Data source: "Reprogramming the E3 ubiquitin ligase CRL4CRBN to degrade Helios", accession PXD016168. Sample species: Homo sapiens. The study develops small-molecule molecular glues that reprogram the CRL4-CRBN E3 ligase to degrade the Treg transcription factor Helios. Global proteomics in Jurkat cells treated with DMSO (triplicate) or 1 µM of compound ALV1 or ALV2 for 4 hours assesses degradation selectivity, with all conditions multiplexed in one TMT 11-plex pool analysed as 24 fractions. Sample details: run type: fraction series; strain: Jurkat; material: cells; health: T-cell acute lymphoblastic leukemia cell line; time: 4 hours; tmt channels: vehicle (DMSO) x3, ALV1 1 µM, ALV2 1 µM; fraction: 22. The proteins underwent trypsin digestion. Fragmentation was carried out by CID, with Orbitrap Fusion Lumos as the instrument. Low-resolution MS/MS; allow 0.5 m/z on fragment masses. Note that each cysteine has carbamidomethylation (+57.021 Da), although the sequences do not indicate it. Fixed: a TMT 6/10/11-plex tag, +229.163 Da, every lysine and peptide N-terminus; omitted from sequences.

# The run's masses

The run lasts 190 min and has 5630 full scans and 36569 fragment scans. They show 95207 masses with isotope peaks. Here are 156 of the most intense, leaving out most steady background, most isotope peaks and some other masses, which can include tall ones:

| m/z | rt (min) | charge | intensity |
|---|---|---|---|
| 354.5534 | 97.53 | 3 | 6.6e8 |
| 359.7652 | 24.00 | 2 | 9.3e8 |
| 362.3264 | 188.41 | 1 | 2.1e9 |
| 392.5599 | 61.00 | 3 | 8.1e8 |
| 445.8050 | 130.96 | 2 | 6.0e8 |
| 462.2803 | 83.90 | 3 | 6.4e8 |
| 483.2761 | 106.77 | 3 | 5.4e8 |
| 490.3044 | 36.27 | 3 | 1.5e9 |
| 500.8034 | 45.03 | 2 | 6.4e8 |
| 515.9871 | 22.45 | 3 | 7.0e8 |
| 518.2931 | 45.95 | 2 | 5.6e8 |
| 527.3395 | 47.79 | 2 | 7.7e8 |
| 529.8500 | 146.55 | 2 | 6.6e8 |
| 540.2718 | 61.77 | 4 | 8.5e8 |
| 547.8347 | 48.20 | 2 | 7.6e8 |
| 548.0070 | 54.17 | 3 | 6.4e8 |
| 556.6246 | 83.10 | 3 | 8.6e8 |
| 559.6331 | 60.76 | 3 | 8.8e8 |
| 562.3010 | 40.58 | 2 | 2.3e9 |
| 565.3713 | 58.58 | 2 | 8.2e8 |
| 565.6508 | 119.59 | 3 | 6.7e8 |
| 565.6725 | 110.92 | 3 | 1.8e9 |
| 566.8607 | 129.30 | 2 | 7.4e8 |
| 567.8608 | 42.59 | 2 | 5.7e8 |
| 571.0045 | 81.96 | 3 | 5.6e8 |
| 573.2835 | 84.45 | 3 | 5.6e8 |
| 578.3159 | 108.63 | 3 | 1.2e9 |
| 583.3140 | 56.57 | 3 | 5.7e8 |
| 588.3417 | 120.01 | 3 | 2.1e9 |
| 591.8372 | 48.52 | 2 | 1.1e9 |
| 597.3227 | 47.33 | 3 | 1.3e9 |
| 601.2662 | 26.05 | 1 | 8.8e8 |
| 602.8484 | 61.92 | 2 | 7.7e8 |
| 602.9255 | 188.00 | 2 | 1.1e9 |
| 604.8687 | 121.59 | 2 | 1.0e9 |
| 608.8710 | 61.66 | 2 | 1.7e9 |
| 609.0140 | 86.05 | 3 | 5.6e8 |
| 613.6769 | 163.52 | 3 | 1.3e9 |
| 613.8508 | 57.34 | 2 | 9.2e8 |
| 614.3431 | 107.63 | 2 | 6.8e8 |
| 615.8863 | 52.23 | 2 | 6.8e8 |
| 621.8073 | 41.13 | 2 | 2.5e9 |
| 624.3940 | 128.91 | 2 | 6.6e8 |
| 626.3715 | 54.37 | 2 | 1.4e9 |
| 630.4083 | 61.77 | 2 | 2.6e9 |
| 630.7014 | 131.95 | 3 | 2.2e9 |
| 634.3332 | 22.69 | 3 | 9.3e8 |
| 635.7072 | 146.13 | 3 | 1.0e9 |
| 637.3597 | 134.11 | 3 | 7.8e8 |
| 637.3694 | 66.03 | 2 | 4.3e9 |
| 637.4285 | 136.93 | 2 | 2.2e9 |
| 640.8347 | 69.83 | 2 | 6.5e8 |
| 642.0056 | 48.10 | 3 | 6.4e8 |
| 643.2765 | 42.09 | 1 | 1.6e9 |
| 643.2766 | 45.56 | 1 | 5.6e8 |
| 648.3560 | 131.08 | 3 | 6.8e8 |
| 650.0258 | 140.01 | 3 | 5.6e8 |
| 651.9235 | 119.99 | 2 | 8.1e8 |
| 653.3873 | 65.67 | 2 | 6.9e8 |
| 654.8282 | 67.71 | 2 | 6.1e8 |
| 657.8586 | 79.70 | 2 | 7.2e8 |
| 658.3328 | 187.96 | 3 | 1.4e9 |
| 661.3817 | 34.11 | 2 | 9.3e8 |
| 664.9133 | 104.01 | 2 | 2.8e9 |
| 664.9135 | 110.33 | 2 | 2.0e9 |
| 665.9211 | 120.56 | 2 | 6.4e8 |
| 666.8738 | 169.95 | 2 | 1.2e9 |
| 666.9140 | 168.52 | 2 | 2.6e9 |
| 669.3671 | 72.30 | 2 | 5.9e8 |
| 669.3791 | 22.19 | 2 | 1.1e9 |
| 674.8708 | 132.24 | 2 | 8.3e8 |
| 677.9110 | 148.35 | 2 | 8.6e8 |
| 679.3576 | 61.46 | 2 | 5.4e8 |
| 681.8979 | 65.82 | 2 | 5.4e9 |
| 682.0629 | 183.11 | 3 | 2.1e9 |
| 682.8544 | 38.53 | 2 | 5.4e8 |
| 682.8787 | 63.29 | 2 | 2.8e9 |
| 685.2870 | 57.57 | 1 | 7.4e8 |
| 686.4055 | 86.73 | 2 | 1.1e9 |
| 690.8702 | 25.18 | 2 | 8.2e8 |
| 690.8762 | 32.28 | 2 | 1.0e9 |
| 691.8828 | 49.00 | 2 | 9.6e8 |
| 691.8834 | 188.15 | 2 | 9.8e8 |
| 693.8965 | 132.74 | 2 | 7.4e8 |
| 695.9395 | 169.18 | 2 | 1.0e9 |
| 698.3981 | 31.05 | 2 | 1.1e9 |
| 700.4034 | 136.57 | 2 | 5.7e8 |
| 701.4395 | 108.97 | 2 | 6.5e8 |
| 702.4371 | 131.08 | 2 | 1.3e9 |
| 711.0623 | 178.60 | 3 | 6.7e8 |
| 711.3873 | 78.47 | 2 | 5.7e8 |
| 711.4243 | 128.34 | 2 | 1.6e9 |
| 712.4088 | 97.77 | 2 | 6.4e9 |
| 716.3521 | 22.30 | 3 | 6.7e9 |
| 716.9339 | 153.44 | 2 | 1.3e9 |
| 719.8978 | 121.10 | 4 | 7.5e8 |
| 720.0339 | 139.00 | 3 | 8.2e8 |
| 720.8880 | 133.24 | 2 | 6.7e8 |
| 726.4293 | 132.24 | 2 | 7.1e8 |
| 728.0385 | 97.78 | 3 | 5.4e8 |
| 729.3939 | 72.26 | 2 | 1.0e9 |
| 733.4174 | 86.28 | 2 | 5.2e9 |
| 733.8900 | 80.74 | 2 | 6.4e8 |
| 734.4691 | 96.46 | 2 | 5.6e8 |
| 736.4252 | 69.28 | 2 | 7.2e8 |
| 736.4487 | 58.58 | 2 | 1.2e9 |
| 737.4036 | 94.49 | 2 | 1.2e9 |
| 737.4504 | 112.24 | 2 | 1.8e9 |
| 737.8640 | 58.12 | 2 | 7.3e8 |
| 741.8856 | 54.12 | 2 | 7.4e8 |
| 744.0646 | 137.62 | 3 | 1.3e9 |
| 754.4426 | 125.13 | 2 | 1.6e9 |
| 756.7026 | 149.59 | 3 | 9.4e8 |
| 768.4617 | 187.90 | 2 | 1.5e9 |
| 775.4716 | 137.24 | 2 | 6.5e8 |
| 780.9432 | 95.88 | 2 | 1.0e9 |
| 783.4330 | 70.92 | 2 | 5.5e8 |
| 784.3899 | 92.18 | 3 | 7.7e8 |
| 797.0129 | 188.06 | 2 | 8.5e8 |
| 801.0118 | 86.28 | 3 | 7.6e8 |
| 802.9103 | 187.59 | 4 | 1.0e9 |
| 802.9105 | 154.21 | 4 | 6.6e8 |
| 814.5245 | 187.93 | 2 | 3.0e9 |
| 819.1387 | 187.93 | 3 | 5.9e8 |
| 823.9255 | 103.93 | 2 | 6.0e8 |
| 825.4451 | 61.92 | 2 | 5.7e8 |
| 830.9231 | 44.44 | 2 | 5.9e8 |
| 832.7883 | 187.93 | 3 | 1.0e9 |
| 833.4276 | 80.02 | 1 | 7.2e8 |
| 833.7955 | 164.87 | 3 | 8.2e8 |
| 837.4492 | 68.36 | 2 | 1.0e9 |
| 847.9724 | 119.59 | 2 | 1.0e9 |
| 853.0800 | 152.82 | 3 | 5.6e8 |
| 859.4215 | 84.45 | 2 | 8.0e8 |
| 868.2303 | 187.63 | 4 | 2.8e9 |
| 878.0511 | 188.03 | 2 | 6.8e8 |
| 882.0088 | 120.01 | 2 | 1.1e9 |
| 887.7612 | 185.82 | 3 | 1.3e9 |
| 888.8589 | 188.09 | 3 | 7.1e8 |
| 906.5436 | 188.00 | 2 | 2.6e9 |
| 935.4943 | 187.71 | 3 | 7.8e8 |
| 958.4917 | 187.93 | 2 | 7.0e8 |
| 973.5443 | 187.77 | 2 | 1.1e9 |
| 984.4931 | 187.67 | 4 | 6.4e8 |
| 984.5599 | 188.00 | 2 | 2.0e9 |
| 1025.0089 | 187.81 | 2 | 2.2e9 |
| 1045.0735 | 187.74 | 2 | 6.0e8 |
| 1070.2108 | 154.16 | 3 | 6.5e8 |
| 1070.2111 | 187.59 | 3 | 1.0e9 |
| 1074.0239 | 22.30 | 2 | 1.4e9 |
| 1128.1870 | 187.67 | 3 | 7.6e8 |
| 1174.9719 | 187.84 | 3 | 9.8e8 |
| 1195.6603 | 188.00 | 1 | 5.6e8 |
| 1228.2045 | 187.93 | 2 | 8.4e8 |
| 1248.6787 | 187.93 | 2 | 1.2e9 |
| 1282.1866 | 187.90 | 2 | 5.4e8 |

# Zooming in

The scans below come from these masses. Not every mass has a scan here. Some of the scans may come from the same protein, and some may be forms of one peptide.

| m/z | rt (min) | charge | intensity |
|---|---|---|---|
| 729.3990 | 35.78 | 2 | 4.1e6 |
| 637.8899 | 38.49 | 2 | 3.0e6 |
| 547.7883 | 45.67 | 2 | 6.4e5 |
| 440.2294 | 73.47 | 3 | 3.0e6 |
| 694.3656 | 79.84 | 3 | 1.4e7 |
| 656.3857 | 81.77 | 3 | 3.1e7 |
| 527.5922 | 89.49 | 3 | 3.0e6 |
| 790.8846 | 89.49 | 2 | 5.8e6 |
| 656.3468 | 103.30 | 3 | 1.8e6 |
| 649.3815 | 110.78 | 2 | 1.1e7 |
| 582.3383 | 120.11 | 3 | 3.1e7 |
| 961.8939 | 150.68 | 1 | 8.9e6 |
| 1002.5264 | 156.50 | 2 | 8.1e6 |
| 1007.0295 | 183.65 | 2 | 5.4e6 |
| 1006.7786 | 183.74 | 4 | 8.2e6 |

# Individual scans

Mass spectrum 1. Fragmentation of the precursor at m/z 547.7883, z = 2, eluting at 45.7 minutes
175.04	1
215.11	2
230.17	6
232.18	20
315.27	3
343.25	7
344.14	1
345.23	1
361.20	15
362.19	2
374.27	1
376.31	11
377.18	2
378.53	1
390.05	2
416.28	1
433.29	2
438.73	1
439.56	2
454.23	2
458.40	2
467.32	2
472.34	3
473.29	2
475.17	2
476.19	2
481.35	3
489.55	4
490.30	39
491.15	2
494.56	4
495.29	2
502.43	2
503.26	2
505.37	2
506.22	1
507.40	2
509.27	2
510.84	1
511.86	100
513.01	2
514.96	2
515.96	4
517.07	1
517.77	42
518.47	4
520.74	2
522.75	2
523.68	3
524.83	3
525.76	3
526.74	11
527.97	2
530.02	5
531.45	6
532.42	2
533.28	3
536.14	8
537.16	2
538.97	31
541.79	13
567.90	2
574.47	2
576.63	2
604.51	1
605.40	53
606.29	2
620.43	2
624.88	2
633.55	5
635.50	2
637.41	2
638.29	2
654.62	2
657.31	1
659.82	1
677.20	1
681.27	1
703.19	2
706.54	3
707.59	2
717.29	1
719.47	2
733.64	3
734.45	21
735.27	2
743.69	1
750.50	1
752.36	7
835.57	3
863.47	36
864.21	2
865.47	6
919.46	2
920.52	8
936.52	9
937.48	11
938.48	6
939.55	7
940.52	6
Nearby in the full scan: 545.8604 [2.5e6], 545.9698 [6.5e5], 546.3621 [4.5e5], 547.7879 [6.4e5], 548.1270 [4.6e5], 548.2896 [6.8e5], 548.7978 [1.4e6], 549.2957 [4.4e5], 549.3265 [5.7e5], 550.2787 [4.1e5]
Match: LFDEEGR - near certain
From: Ubinuclein-2 (UBN2, Q6ZU65)
Identified fragments: 232.18 is y2+; 361.20 is y3+; 490.30 is y4+; 752.36 is y6+; 605.40 is b3+; 734.45 is b4+; 863.47 is b5+; 920.52 is b6+; 315.27 is a1+; 538.97 is parent-H2O++; 362.19 is y3+ isotope; 491.15 is y4+ isotope; 606.29 is b3+ isotope; 735.27 is b4+ isotope

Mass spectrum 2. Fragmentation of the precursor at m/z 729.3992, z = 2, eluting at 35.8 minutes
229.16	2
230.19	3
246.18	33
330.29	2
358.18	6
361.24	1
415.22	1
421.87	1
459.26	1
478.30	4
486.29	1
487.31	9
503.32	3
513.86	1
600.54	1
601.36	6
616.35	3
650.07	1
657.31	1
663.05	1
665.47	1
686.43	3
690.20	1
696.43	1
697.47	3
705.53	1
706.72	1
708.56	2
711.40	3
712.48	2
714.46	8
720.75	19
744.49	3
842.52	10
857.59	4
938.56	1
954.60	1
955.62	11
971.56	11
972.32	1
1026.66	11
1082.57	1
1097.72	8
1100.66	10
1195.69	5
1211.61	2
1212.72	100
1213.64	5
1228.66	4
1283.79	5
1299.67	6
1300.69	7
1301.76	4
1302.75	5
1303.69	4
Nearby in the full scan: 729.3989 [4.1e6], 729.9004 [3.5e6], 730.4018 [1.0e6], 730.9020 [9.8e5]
Match: QENIQLAADAR - near certain
From: Protein Daple (CCDC88C, Q9P219)
Identified fragments: 246.18 is y2+; 361.24 is y3+; 503.32 is y5+; 616.35 is y6+; 744.49 is y7+; 857.59 is y8+; 971.56 is y9+; 1100.66 is y10+; 358.18 is b1+; 487.31 is b2+; 601.36 is b3+; 714.46 is b4+; 842.52 is b5+; 955.62 is b6+; 1026.66 is b7+; 1097.72 is b8+; 1212.72 is b9+; 1283.79 is b10+; 697.47 is b4-NH3+; 1195.69 is b9-NH3+; 686.43 is a4+; 720.75 is parent-H2O++; 1213.64 is b9+ isotope

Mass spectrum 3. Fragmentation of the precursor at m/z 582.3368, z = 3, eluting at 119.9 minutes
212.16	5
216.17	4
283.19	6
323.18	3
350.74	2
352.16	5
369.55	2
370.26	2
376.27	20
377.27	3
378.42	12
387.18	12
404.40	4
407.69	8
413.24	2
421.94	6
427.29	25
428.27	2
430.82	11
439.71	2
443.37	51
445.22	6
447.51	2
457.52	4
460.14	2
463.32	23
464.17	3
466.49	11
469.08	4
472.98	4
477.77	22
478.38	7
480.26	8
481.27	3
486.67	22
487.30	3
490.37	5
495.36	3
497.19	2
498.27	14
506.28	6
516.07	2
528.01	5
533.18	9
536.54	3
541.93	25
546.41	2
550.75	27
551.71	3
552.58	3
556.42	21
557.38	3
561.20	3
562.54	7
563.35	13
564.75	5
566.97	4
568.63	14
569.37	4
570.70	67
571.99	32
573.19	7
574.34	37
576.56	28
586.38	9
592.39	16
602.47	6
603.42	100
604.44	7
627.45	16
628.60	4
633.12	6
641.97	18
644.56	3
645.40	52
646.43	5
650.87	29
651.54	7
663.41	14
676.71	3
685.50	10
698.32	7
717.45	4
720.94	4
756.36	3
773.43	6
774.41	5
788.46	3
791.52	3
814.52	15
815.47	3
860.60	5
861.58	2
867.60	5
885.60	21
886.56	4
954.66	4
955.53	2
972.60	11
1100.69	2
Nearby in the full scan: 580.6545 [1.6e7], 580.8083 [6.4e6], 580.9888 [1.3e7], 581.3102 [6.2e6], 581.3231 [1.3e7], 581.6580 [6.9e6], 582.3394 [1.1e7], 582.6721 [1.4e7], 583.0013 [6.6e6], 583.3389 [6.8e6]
Match: FLIPNASQAES[-18.0106]K - toss-up; or FLIPNASQAE[-18.0106]SK - long shot
From: 14-3-3 protein zeta/delta (YWHAZ, P63104)
Identified fragments, taking the likeliest candidate: 376.27 is y1+; 445.22 is y2+; 574.34 is y3+; 645.40 is y4+; 773.43 is y5+; 387.18 is y5++; 430.82 is y6++; 466.49 is y7++; 571.99 is y9++; 490.37 is b2+; 603.42 is b3+; 814.52 is b5+; 885.60 is b6+; 443.37 is b6++; 972.60 is b7+; 486.67 is b7++; 1100.69 is b8+; 550.75 is b8++; 586.38 is b9++; 650.87 is b10++; 427.29 is y2-H2O+; 556.42 is y3-H2O+; 627.45 is y4-H2O+; 477.77 is b7-H2O++; 541.93 is b8-H2O++; 641.97 is b10-H2O++; 576.56 is parent-H2O+++; 604.44 is b3+ isotope; 646.43 is y4+ isotope; 815.47 is b5+ isotope; 886.56 is b6+ isotope

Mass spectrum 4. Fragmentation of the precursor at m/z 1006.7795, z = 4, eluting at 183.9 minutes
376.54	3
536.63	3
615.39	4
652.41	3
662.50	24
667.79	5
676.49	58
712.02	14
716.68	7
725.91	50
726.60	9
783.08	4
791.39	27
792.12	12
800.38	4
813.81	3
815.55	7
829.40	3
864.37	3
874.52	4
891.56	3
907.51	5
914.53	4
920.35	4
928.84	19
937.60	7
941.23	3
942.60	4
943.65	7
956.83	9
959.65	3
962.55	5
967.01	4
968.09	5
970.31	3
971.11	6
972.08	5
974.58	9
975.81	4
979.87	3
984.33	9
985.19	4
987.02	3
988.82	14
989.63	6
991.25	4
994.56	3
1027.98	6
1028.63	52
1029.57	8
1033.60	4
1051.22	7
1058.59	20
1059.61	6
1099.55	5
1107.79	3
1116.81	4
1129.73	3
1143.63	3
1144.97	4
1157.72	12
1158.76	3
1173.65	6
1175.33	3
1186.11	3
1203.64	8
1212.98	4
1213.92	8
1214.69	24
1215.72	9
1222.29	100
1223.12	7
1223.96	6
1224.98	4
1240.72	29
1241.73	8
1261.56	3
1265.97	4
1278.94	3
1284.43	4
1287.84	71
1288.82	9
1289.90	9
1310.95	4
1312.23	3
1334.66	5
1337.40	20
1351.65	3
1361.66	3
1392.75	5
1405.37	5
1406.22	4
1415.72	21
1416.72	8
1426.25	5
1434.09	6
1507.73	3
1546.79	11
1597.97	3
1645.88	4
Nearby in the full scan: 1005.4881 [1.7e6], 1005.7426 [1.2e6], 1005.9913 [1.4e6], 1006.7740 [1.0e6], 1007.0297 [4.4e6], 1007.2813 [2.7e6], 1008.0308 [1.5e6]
Match: NSALTVQDVGHVMPGGMMCIVKPDGPPQLCK - near certain
From: Disco-interacting protein 2 homolog B (DIP2B, Q9P265)
Identified fragments: 874.52 is y5+; 1028.63 is y7+; 1143.63 is y8+; 1240.72 is y9+; 1597.97 is y10+; 1116.81 is y15++; 1173.65 is y17++; 1222.29 is y18++; 1287.84 is y19++; 1337.40 is y20++; 956.83 is y22+++; 615.39 is b4+; 815.55 is b6+; 943.65 is b7+; 1058.59 is b8+; 1157.72 is b9+; 1214.69 is b10+; 676.49 is b11++; 725.91 is b12++; 791.39 is b13++; 962.55 is b17++; 1392.75 is b22++; 928.84 is b22+++; 1213.92 is y18-NH3++ or b21++; 1029.57 is y7+ isotope; 1059.61 is b8+ isotope; 1158.76 is b9+ isotope; 1215.72 is b10+ isotope; 1241.73 is y9+ isotope

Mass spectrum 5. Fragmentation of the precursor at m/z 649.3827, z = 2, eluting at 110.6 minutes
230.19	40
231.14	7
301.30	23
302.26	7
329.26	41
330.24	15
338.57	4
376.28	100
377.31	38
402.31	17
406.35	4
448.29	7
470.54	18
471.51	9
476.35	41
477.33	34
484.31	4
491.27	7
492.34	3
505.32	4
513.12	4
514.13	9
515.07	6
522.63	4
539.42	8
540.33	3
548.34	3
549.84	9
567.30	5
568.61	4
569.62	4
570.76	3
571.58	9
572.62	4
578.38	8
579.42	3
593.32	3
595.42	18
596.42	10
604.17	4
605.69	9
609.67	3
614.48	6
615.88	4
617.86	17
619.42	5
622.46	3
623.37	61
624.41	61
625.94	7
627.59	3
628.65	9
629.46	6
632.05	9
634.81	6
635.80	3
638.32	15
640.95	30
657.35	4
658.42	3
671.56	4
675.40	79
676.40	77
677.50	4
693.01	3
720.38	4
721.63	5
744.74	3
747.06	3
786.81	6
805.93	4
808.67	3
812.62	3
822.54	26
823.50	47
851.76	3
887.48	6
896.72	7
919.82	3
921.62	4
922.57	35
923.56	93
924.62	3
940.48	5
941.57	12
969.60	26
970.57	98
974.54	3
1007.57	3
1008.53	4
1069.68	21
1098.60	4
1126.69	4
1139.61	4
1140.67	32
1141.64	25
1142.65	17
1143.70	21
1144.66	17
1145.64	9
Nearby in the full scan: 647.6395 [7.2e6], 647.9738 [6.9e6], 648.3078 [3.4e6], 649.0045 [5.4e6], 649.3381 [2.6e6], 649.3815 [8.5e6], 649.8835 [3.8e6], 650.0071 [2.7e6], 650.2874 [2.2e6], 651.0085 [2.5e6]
Match: VFFPSDK - near certain
From: Transcription elongation factor, mitochondrial (TEFM, Q96QE5)
Identified fragments: 376.28 is y1+; 491.27 is y2+; 578.38 is y3+; 675.40 is y4+; 822.54 is y5+; 969.60 is y6+; 329.26 is b1+; 476.35 is b2+; 623.37 is b3+; 720.38 is b4+; 922.57 is b6+; 657.35 is y4-H2O+; 301.30 is a1+; 448.29 is a2+; 595.42 is a3+; 492.34 is y2+ isotope; 579.42 is y3+ isotope

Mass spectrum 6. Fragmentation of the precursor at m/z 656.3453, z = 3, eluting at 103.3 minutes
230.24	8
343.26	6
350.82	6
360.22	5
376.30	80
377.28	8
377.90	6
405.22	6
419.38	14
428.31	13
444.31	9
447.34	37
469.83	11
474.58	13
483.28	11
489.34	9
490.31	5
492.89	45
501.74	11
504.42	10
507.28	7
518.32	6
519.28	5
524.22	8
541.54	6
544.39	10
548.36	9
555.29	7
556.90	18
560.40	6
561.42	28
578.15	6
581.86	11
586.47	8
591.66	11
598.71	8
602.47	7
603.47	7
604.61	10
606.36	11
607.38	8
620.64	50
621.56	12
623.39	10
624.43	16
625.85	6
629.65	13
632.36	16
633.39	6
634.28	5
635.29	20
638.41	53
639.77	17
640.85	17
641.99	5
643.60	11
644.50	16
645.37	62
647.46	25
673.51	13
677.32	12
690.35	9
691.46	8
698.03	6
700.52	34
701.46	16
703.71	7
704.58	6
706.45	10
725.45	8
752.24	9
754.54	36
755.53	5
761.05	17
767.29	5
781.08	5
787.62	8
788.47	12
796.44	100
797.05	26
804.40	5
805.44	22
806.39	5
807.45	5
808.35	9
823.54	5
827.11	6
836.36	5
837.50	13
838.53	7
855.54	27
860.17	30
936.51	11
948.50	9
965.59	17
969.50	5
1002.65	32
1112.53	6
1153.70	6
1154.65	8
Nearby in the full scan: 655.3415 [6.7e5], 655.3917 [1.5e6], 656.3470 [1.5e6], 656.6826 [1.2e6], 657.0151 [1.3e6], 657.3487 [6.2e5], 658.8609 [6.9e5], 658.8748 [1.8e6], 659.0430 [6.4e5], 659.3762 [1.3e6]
Match: ITPNVTFCDENAK - very likely
From: Transcription elongation factor, mitochondrial (TEFM, Q96QE5)
Identified fragments: 376.30 is y1+; 447.34 is y2+; 561.42 is y3+; 690.35 is y4+; 805.44 is y5+; 965.59 is y6+; 483.28 is y6++; 1112.53 is y7+; 556.90 is y7++; 343.26 is b1+; 444.31 is b2+; 541.54 is b3+; 754.54 is b5+; 855.54 is b6+; 428.31 is b6++; 1002.65 is b7+; 501.74 is b7++; 581.86 is b8++; 761.05 is b11++; 796.44 is b12++; 544.39 is y3-NH3+; 788.47 is y5-NH3+; 948.50 is y6-NH3+; 638.41 is b4-NH3+; 837.50 is b6-H2O+; 419.38 is b6-H2O++; 492.89 is b7-H2O++; 787.62 is b12-H2O++; 377.28 is y1+ isotope; 755.53 is b5+ isotope; 806.39 is y5+ isotope

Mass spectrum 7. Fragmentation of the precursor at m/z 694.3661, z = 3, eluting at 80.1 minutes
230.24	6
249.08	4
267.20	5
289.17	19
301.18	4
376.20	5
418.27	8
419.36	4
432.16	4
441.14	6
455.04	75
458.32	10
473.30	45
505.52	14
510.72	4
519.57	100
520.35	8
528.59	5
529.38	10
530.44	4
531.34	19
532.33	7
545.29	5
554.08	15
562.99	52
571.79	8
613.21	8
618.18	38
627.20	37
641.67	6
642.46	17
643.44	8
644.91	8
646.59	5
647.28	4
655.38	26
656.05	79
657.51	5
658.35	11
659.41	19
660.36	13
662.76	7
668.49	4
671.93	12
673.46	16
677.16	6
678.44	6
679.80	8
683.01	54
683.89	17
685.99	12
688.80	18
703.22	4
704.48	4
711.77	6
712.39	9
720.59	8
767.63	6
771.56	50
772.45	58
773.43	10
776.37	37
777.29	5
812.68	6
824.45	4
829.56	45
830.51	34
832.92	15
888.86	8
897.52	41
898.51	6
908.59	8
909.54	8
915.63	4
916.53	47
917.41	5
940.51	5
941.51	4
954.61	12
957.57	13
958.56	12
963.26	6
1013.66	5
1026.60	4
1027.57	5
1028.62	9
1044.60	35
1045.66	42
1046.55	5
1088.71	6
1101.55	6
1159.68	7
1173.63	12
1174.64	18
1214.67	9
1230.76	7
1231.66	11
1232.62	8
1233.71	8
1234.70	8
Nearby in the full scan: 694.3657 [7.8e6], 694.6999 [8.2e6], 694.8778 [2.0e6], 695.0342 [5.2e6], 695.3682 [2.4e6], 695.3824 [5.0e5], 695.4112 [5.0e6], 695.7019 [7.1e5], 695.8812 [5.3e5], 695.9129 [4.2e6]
Match: VEALEHESQGLQLENR - near certain
From: Protein Daple (CCDC88C, Q9P219)
Identified fragments: 289.17 is y2+; 418.27 is y3+; 531.34 is y4+; 659.41 is y5+; 772.45 is y6+; 829.56 is y7+; 957.57 is y8+; 1044.60 is y9+; 1173.63 is y10+; 656.05 is y11++; 720.59 is y12++; 458.32 is b2+; 529.38 is b3+; 642.46 is b4+; 771.56 is b5+; 908.59 is b6+; 455.04 is b6++; 519.57 is b7++; 562.99 is b8++; 627.20 is b9++; 655.38 is b10++; 776.37 is b12++; 832.92 is b13++; 940.51 is y8-NH3+; 1026.60 is y9-H2O+; 1027.57 is y9-NH3+; 554.08 is b8-H2O++; 1234.70 is b9-H2O+; 688.80 is parent-H2O+++; 530.44 is b3+ isotope; 532.33 is y4+ isotope; 643.44 is b4+ isotope; 773.43 is y6+ isotope

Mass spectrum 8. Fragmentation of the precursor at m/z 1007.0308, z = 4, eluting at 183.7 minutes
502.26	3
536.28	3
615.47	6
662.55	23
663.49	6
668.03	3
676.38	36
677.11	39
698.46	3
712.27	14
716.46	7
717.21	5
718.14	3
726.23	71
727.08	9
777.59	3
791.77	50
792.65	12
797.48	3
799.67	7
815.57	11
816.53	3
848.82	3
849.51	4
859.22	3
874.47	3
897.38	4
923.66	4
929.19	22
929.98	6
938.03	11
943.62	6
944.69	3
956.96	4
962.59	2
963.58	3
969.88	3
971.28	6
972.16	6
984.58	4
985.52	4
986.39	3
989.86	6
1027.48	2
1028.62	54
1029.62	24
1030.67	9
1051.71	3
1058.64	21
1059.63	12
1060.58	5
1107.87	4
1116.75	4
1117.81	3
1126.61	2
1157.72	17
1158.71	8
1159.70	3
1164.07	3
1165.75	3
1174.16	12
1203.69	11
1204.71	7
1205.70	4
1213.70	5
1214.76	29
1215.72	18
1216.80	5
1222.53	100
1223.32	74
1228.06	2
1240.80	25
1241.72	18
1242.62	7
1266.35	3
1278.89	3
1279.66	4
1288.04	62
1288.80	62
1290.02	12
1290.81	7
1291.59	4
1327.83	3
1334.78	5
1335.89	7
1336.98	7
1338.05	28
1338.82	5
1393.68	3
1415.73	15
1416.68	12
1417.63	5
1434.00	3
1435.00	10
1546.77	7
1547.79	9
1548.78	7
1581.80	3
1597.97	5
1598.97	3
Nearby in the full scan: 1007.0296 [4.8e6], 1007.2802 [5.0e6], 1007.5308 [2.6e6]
Match: NSALTVQDVGHVMPGGMMCIVKPDGPPQLCK via the M+1 peak - near certain
From: Disco-interacting protein 2 homolog B (DIP2B, Q9P265)
Identified fragments: 536.28 is y2+; 777.59 is y4+; 874.47 is y5+; 1028.62 is y7+; 1240.80 is y9+; 1597.97 is y10+; 1116.75 is y15++; 1222.53 is y18++; 1288.04 is y19++; 502.26 is b3+; 615.47 is b4+; 716.46 is b5+; 815.57 is b6+; 943.62 is b7+; 1058.64 is b8+; 1157.72 is b9+; 1214.76 is b10+; 676.38 is b11++; 726.23 is b12++; 1581.80 is b13+; 791.77 is b13++; 962.59 is b17++; 929.19 is b22+++; 1126.61 is y8-NH3+; 698.46 is b5-H2O+; 1334.78 is b11-NH3+; 816.53 is b6+ isotope; 944.69 is b7+ isotope; 1029.62 is y7+ isotope; 1059.63 is b8+ isotope; 1158.71 is b9+ isotope; 1215.72 is b10+ isotope; 1241.72 is y9+ isotope; 1598.97 is y10+ isotope

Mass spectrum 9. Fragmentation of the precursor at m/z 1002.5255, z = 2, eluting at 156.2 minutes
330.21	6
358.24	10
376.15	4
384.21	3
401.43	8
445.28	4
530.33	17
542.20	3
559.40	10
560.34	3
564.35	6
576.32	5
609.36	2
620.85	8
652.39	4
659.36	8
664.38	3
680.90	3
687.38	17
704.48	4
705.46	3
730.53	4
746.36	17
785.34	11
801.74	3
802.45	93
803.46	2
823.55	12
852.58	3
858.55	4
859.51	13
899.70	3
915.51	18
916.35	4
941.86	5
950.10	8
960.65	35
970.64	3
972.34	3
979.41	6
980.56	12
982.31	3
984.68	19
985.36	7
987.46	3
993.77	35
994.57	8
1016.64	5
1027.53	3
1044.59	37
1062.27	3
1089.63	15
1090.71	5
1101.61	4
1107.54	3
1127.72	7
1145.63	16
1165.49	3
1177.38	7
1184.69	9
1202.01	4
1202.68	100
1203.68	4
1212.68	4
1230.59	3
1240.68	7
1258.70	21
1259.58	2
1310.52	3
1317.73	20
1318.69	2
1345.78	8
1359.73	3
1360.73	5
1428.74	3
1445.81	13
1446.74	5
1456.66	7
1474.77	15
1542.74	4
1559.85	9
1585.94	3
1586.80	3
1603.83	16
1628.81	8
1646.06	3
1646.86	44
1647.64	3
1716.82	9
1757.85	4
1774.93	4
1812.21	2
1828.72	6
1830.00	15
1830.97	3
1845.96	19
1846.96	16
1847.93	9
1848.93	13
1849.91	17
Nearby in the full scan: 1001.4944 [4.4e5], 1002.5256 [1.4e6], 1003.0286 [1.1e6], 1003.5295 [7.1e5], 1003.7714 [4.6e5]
Match: QSNQDLETLSEELIR - near certain
From: Protein Daple (CCDC88C, Q9P219)
Identified fragments: 401.43 is y3+; 530.33 is y4+; 746.36 is y6+; 859.51 is y7+; 960.65 is y8+; 1089.63 is y9+; 1202.68 is y10+; 1317.73 is y11+; 1445.81 is y12+; 1559.85 is y13+; 1646.86 is y14+; 358.24 is b1+; 445.28 is b2+; 559.40 is b3+; 687.38 is b4+; 802.45 is b5+; 915.51 is b6+; 1044.59 is b7+; 1145.63 is b8+; 1258.70 is b9+; 1345.78 is b10+; 1474.77 is b11+; 1603.83 is b12+; 1716.82 is b13+; 1830.00 is b14+; 384.21 is y3-NH3+; 1184.69 is y10-H2O+; 1428.74 is y12-NH3+; 1542.74 is y13-NH3+; 1628.81 is y14-H2O+; 785.34 is b5-NH3+; 1027.53 is b7-NH3+; 1127.72 is b8-H2O+; 1240.68 is b9-H2O+; 1456.66 is b11-H2O+; 1585.94 is b12-H2O+; 1586.80 is b12-NH3+; 330.21 is a1+; 993.77 is parent-H2O++; 560.34 is b3+ isotope; 803.46 is b5+ isotope; 916.35 is b6+ isotope; 1090.71 is y9+ isotope; 1203.68 is y10+ isotope; 1259.58 is b9+ isotope; 1318.69 is y11+ isotope; 1830.97 is b14+ isotope

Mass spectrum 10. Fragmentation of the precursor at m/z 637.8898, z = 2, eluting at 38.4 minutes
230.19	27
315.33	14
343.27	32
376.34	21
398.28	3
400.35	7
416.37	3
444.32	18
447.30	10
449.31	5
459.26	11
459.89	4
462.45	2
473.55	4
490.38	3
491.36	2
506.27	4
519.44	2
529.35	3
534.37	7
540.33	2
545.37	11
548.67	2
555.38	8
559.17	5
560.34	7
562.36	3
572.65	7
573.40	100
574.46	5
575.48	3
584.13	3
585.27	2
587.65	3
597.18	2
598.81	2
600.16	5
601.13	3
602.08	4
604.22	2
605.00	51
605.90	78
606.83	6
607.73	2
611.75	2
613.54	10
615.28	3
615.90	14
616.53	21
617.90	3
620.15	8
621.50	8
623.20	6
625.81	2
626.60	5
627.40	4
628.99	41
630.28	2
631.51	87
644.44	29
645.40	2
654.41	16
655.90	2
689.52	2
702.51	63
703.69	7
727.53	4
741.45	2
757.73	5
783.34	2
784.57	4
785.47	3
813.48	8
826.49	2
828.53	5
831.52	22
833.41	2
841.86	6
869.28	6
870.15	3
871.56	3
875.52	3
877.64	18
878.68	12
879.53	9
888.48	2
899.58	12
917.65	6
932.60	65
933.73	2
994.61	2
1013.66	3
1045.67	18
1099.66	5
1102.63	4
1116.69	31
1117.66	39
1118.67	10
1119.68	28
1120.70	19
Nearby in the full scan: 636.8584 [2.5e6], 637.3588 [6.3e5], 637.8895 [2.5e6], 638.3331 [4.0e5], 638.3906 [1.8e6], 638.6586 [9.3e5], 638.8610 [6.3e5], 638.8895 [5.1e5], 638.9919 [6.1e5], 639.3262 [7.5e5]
Match: LTEAPSAK - near certain
From: M-phase phosphoprotein 8 (MPHOSPH8, Q99549)
Identified fragments: 376.34 is y1+; 447.30 is y2+; 534.37 is y3+; 631.51 is y4+; 702.51 is y5+; 831.52 is y6+; 932.60 is y7+; 343.27 is b1+; 444.32 is b2+; 573.40 is b3+; 644.44 is b4+; 741.45 is b5+; 828.53 is b6+; 899.58 is b7+; 613.54 is y4-H2O+; 813.48 is y6-H2O+; 555.38 is b3-H2O+; 315.33 is a1+; 545.37 is a3+; 628.99 is parent-H2O++; 574.46 is b3+ isotope; 645.40 is b4+ isotope; 703.69 is y5+ isotope; 933.73 is y7+ isotope

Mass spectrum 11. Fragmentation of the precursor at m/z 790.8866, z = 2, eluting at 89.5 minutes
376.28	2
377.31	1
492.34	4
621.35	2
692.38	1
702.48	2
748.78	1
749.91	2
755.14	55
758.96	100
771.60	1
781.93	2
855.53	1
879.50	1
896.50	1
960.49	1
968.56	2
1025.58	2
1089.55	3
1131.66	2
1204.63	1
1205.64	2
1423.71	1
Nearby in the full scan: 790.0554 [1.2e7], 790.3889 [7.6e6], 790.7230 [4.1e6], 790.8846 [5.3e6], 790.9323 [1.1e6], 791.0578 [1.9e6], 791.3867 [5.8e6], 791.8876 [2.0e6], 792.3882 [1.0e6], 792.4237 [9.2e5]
Match: FDEAYIYM[+15.9949]QR - very likely
From: Tetratricopeptide repeat protein 19, mitochondrial (TTC19, Q6DKK2)
Identified fragments: 1089.55 is y8+; 492.34 is b2+; 621.35 is b3+; 692.38 is b4+; 855.53 is b5+; 968.56 is b6+; 1131.66 is b7+

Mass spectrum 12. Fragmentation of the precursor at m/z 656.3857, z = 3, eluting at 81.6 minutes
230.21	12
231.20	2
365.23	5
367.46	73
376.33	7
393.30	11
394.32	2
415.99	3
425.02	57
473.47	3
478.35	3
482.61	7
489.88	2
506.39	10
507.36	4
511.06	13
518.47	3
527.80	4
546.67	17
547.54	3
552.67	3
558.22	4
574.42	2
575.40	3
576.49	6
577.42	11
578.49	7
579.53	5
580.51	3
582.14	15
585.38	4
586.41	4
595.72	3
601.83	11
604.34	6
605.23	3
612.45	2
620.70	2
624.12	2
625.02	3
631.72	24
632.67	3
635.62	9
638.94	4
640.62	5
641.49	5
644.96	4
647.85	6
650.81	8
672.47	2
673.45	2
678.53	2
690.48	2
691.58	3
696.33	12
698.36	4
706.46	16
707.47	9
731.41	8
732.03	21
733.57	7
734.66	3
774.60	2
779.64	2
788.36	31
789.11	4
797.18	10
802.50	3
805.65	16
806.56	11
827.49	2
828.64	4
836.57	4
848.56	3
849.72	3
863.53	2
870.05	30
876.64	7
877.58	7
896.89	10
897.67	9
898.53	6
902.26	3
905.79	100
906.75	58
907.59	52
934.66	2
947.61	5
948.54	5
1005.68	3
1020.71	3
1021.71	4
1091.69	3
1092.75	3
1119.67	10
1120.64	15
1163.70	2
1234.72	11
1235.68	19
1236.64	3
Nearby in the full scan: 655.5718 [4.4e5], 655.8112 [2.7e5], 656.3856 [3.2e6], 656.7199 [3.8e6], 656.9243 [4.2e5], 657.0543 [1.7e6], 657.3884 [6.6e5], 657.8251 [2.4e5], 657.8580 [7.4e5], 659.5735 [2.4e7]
Match: YLAEVAAGDDKK - near certain
From: 14-3-3 protein zeta/delta (YWHAZ, P63104)
Identified fragments: 376.33 is y1+; 733.57 is y2+; 367.46 is y2++; 425.02 is y3++; 1020.71 is y5+; 511.06 is y5++; 1091.69 is y6+; 546.67 is y6++; 582.14 is y7++; 631.72 is y8++; 696.33 is y9++; 788.36 is y11++; 393.30 is b1+; 506.39 is b2+; 577.42 is b3+; 706.46 is b4+; 805.65 is b5+; 876.64 is b6+; 947.61 is b7+; 1119.67 is b9+; 1234.72 is b10+; 478.35 is a2+; 650.81 is parent-H2O+++; 394.32 is b1+ isotope; 507.36 is b2+ isotope; 707.47 is b4+ isotope; 734.66 is y2+ isotope

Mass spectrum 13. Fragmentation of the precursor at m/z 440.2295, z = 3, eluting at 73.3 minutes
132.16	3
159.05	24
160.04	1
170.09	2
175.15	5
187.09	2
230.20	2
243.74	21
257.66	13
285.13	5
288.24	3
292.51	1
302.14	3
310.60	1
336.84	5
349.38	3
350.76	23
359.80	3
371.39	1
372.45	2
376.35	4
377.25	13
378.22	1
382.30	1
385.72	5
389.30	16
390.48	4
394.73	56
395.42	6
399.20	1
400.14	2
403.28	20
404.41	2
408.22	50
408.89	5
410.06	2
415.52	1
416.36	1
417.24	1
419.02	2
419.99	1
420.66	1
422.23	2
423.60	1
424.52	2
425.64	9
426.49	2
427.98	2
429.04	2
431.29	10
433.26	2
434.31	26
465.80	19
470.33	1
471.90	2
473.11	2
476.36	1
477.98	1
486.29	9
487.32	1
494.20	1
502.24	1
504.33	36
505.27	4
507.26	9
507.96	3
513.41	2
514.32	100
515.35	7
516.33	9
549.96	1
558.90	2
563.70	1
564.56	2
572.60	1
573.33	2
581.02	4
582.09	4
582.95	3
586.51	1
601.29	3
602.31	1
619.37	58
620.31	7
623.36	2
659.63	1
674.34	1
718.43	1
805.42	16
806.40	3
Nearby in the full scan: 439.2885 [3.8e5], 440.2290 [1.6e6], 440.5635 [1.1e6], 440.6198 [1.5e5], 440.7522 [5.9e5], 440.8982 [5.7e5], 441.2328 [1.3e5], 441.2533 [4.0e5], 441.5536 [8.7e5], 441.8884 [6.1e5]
Match: FHWDDTIR - near certain
From: Ubinuclein-2 (UBN2, Q6ZU65)
Identified fragments: 175.15 is y1+; 288.24 is y2+; 389.30 is y3+; 504.33 is y4+; 619.37 is y5+; 805.42 is y6+; 403.28 is y6++; 471.90 is y7++; 377.25 is b1+; 514.32 is b2+; 257.66 is b2++; 350.76 is b3++; 408.22 is b4++; 465.80 is b5++; 516.33 is b6++; 243.74 is y4-H2O++; 601.29 is y5-H2O+; 507.26 is b6-H2O++; 486.29 is a2+ or y4-H2O+; 434.31 is parent-H2O+++; 159.05 is imm(W); 378.22 is b1+ isotope; 390.48 is y3+ isotope; 505.27 is y4+ isotope; 515.35 is b2+ isotope; 602.31 is y5-H2O+ isotope; 620.31 is y5+ isotope; 806.40 is y6+ isotope

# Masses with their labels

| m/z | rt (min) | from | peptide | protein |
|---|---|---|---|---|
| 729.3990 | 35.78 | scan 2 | QENIQLAADAR | CCDC88C |
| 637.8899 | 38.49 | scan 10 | LTEAPSAK | MPHOSPH8 |
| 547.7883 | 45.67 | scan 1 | LFDEEGR | UBN2 |
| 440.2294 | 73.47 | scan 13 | FHWDDTIR | UBN2 |
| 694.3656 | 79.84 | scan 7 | VEALEHESQGLQLENR | CCDC88C |
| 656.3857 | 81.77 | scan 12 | YLAEVAAGDDKK | YWHAZ |
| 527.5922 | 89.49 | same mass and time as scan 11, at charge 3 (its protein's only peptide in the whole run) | FDEAYIYM[+15.9949]QR | TTC19 (rests on one peptide) |
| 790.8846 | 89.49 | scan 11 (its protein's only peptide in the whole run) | FDEAYIYM[+15.9949]QR | TTC19 (rests on one peptide) |
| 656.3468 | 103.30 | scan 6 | ITPNVTFCDENAK | TEFM |
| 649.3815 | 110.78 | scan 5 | VFFPSDK | TEFM |
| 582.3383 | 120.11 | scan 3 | FLIPNASQAES[-18.0106]K (site uncertain) | YWHAZ |
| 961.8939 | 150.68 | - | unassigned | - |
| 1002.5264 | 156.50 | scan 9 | QSNQDLETLSEELIR | CCDC88C |
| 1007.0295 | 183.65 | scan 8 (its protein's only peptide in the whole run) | NSALTVQDVGHVMPGGMMCIVKPDGPPQLCK via the M+1 peak | DIP2B (rests on one peptide) |
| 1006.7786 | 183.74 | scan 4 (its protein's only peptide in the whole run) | NSALTVQDVGHVMPGGMMCIVKPDGPPQLCK | DIP2B (rests on one peptide) |

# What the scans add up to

- Scans 1 and 13: 2 peptides of Ubinuclein-2 (UBN2, Q6ZU65). These scans cover residues 469-475 and 603-610 of its 1347 residues.
- Scans 2, 7 and 9: 3 peptides of Protein Daple (CCDC88C, Q9P219). These scans cover residues 296-306, 522-536 and 661-676 of its 2028 residues.
- Scans 3 and 12: 2 peptides of 14-3-3 protein zeta/delta (YWHAZ, P63104). These scans cover residues 104-115 and 128-139 of its 245 residues.
- Scans 5 and 6: 2 peptides of Transcription elongation factor, mitochondrial (TEFM, Q96QE5). These scans cover residues 43-55 and 315-321 of its 360 residues.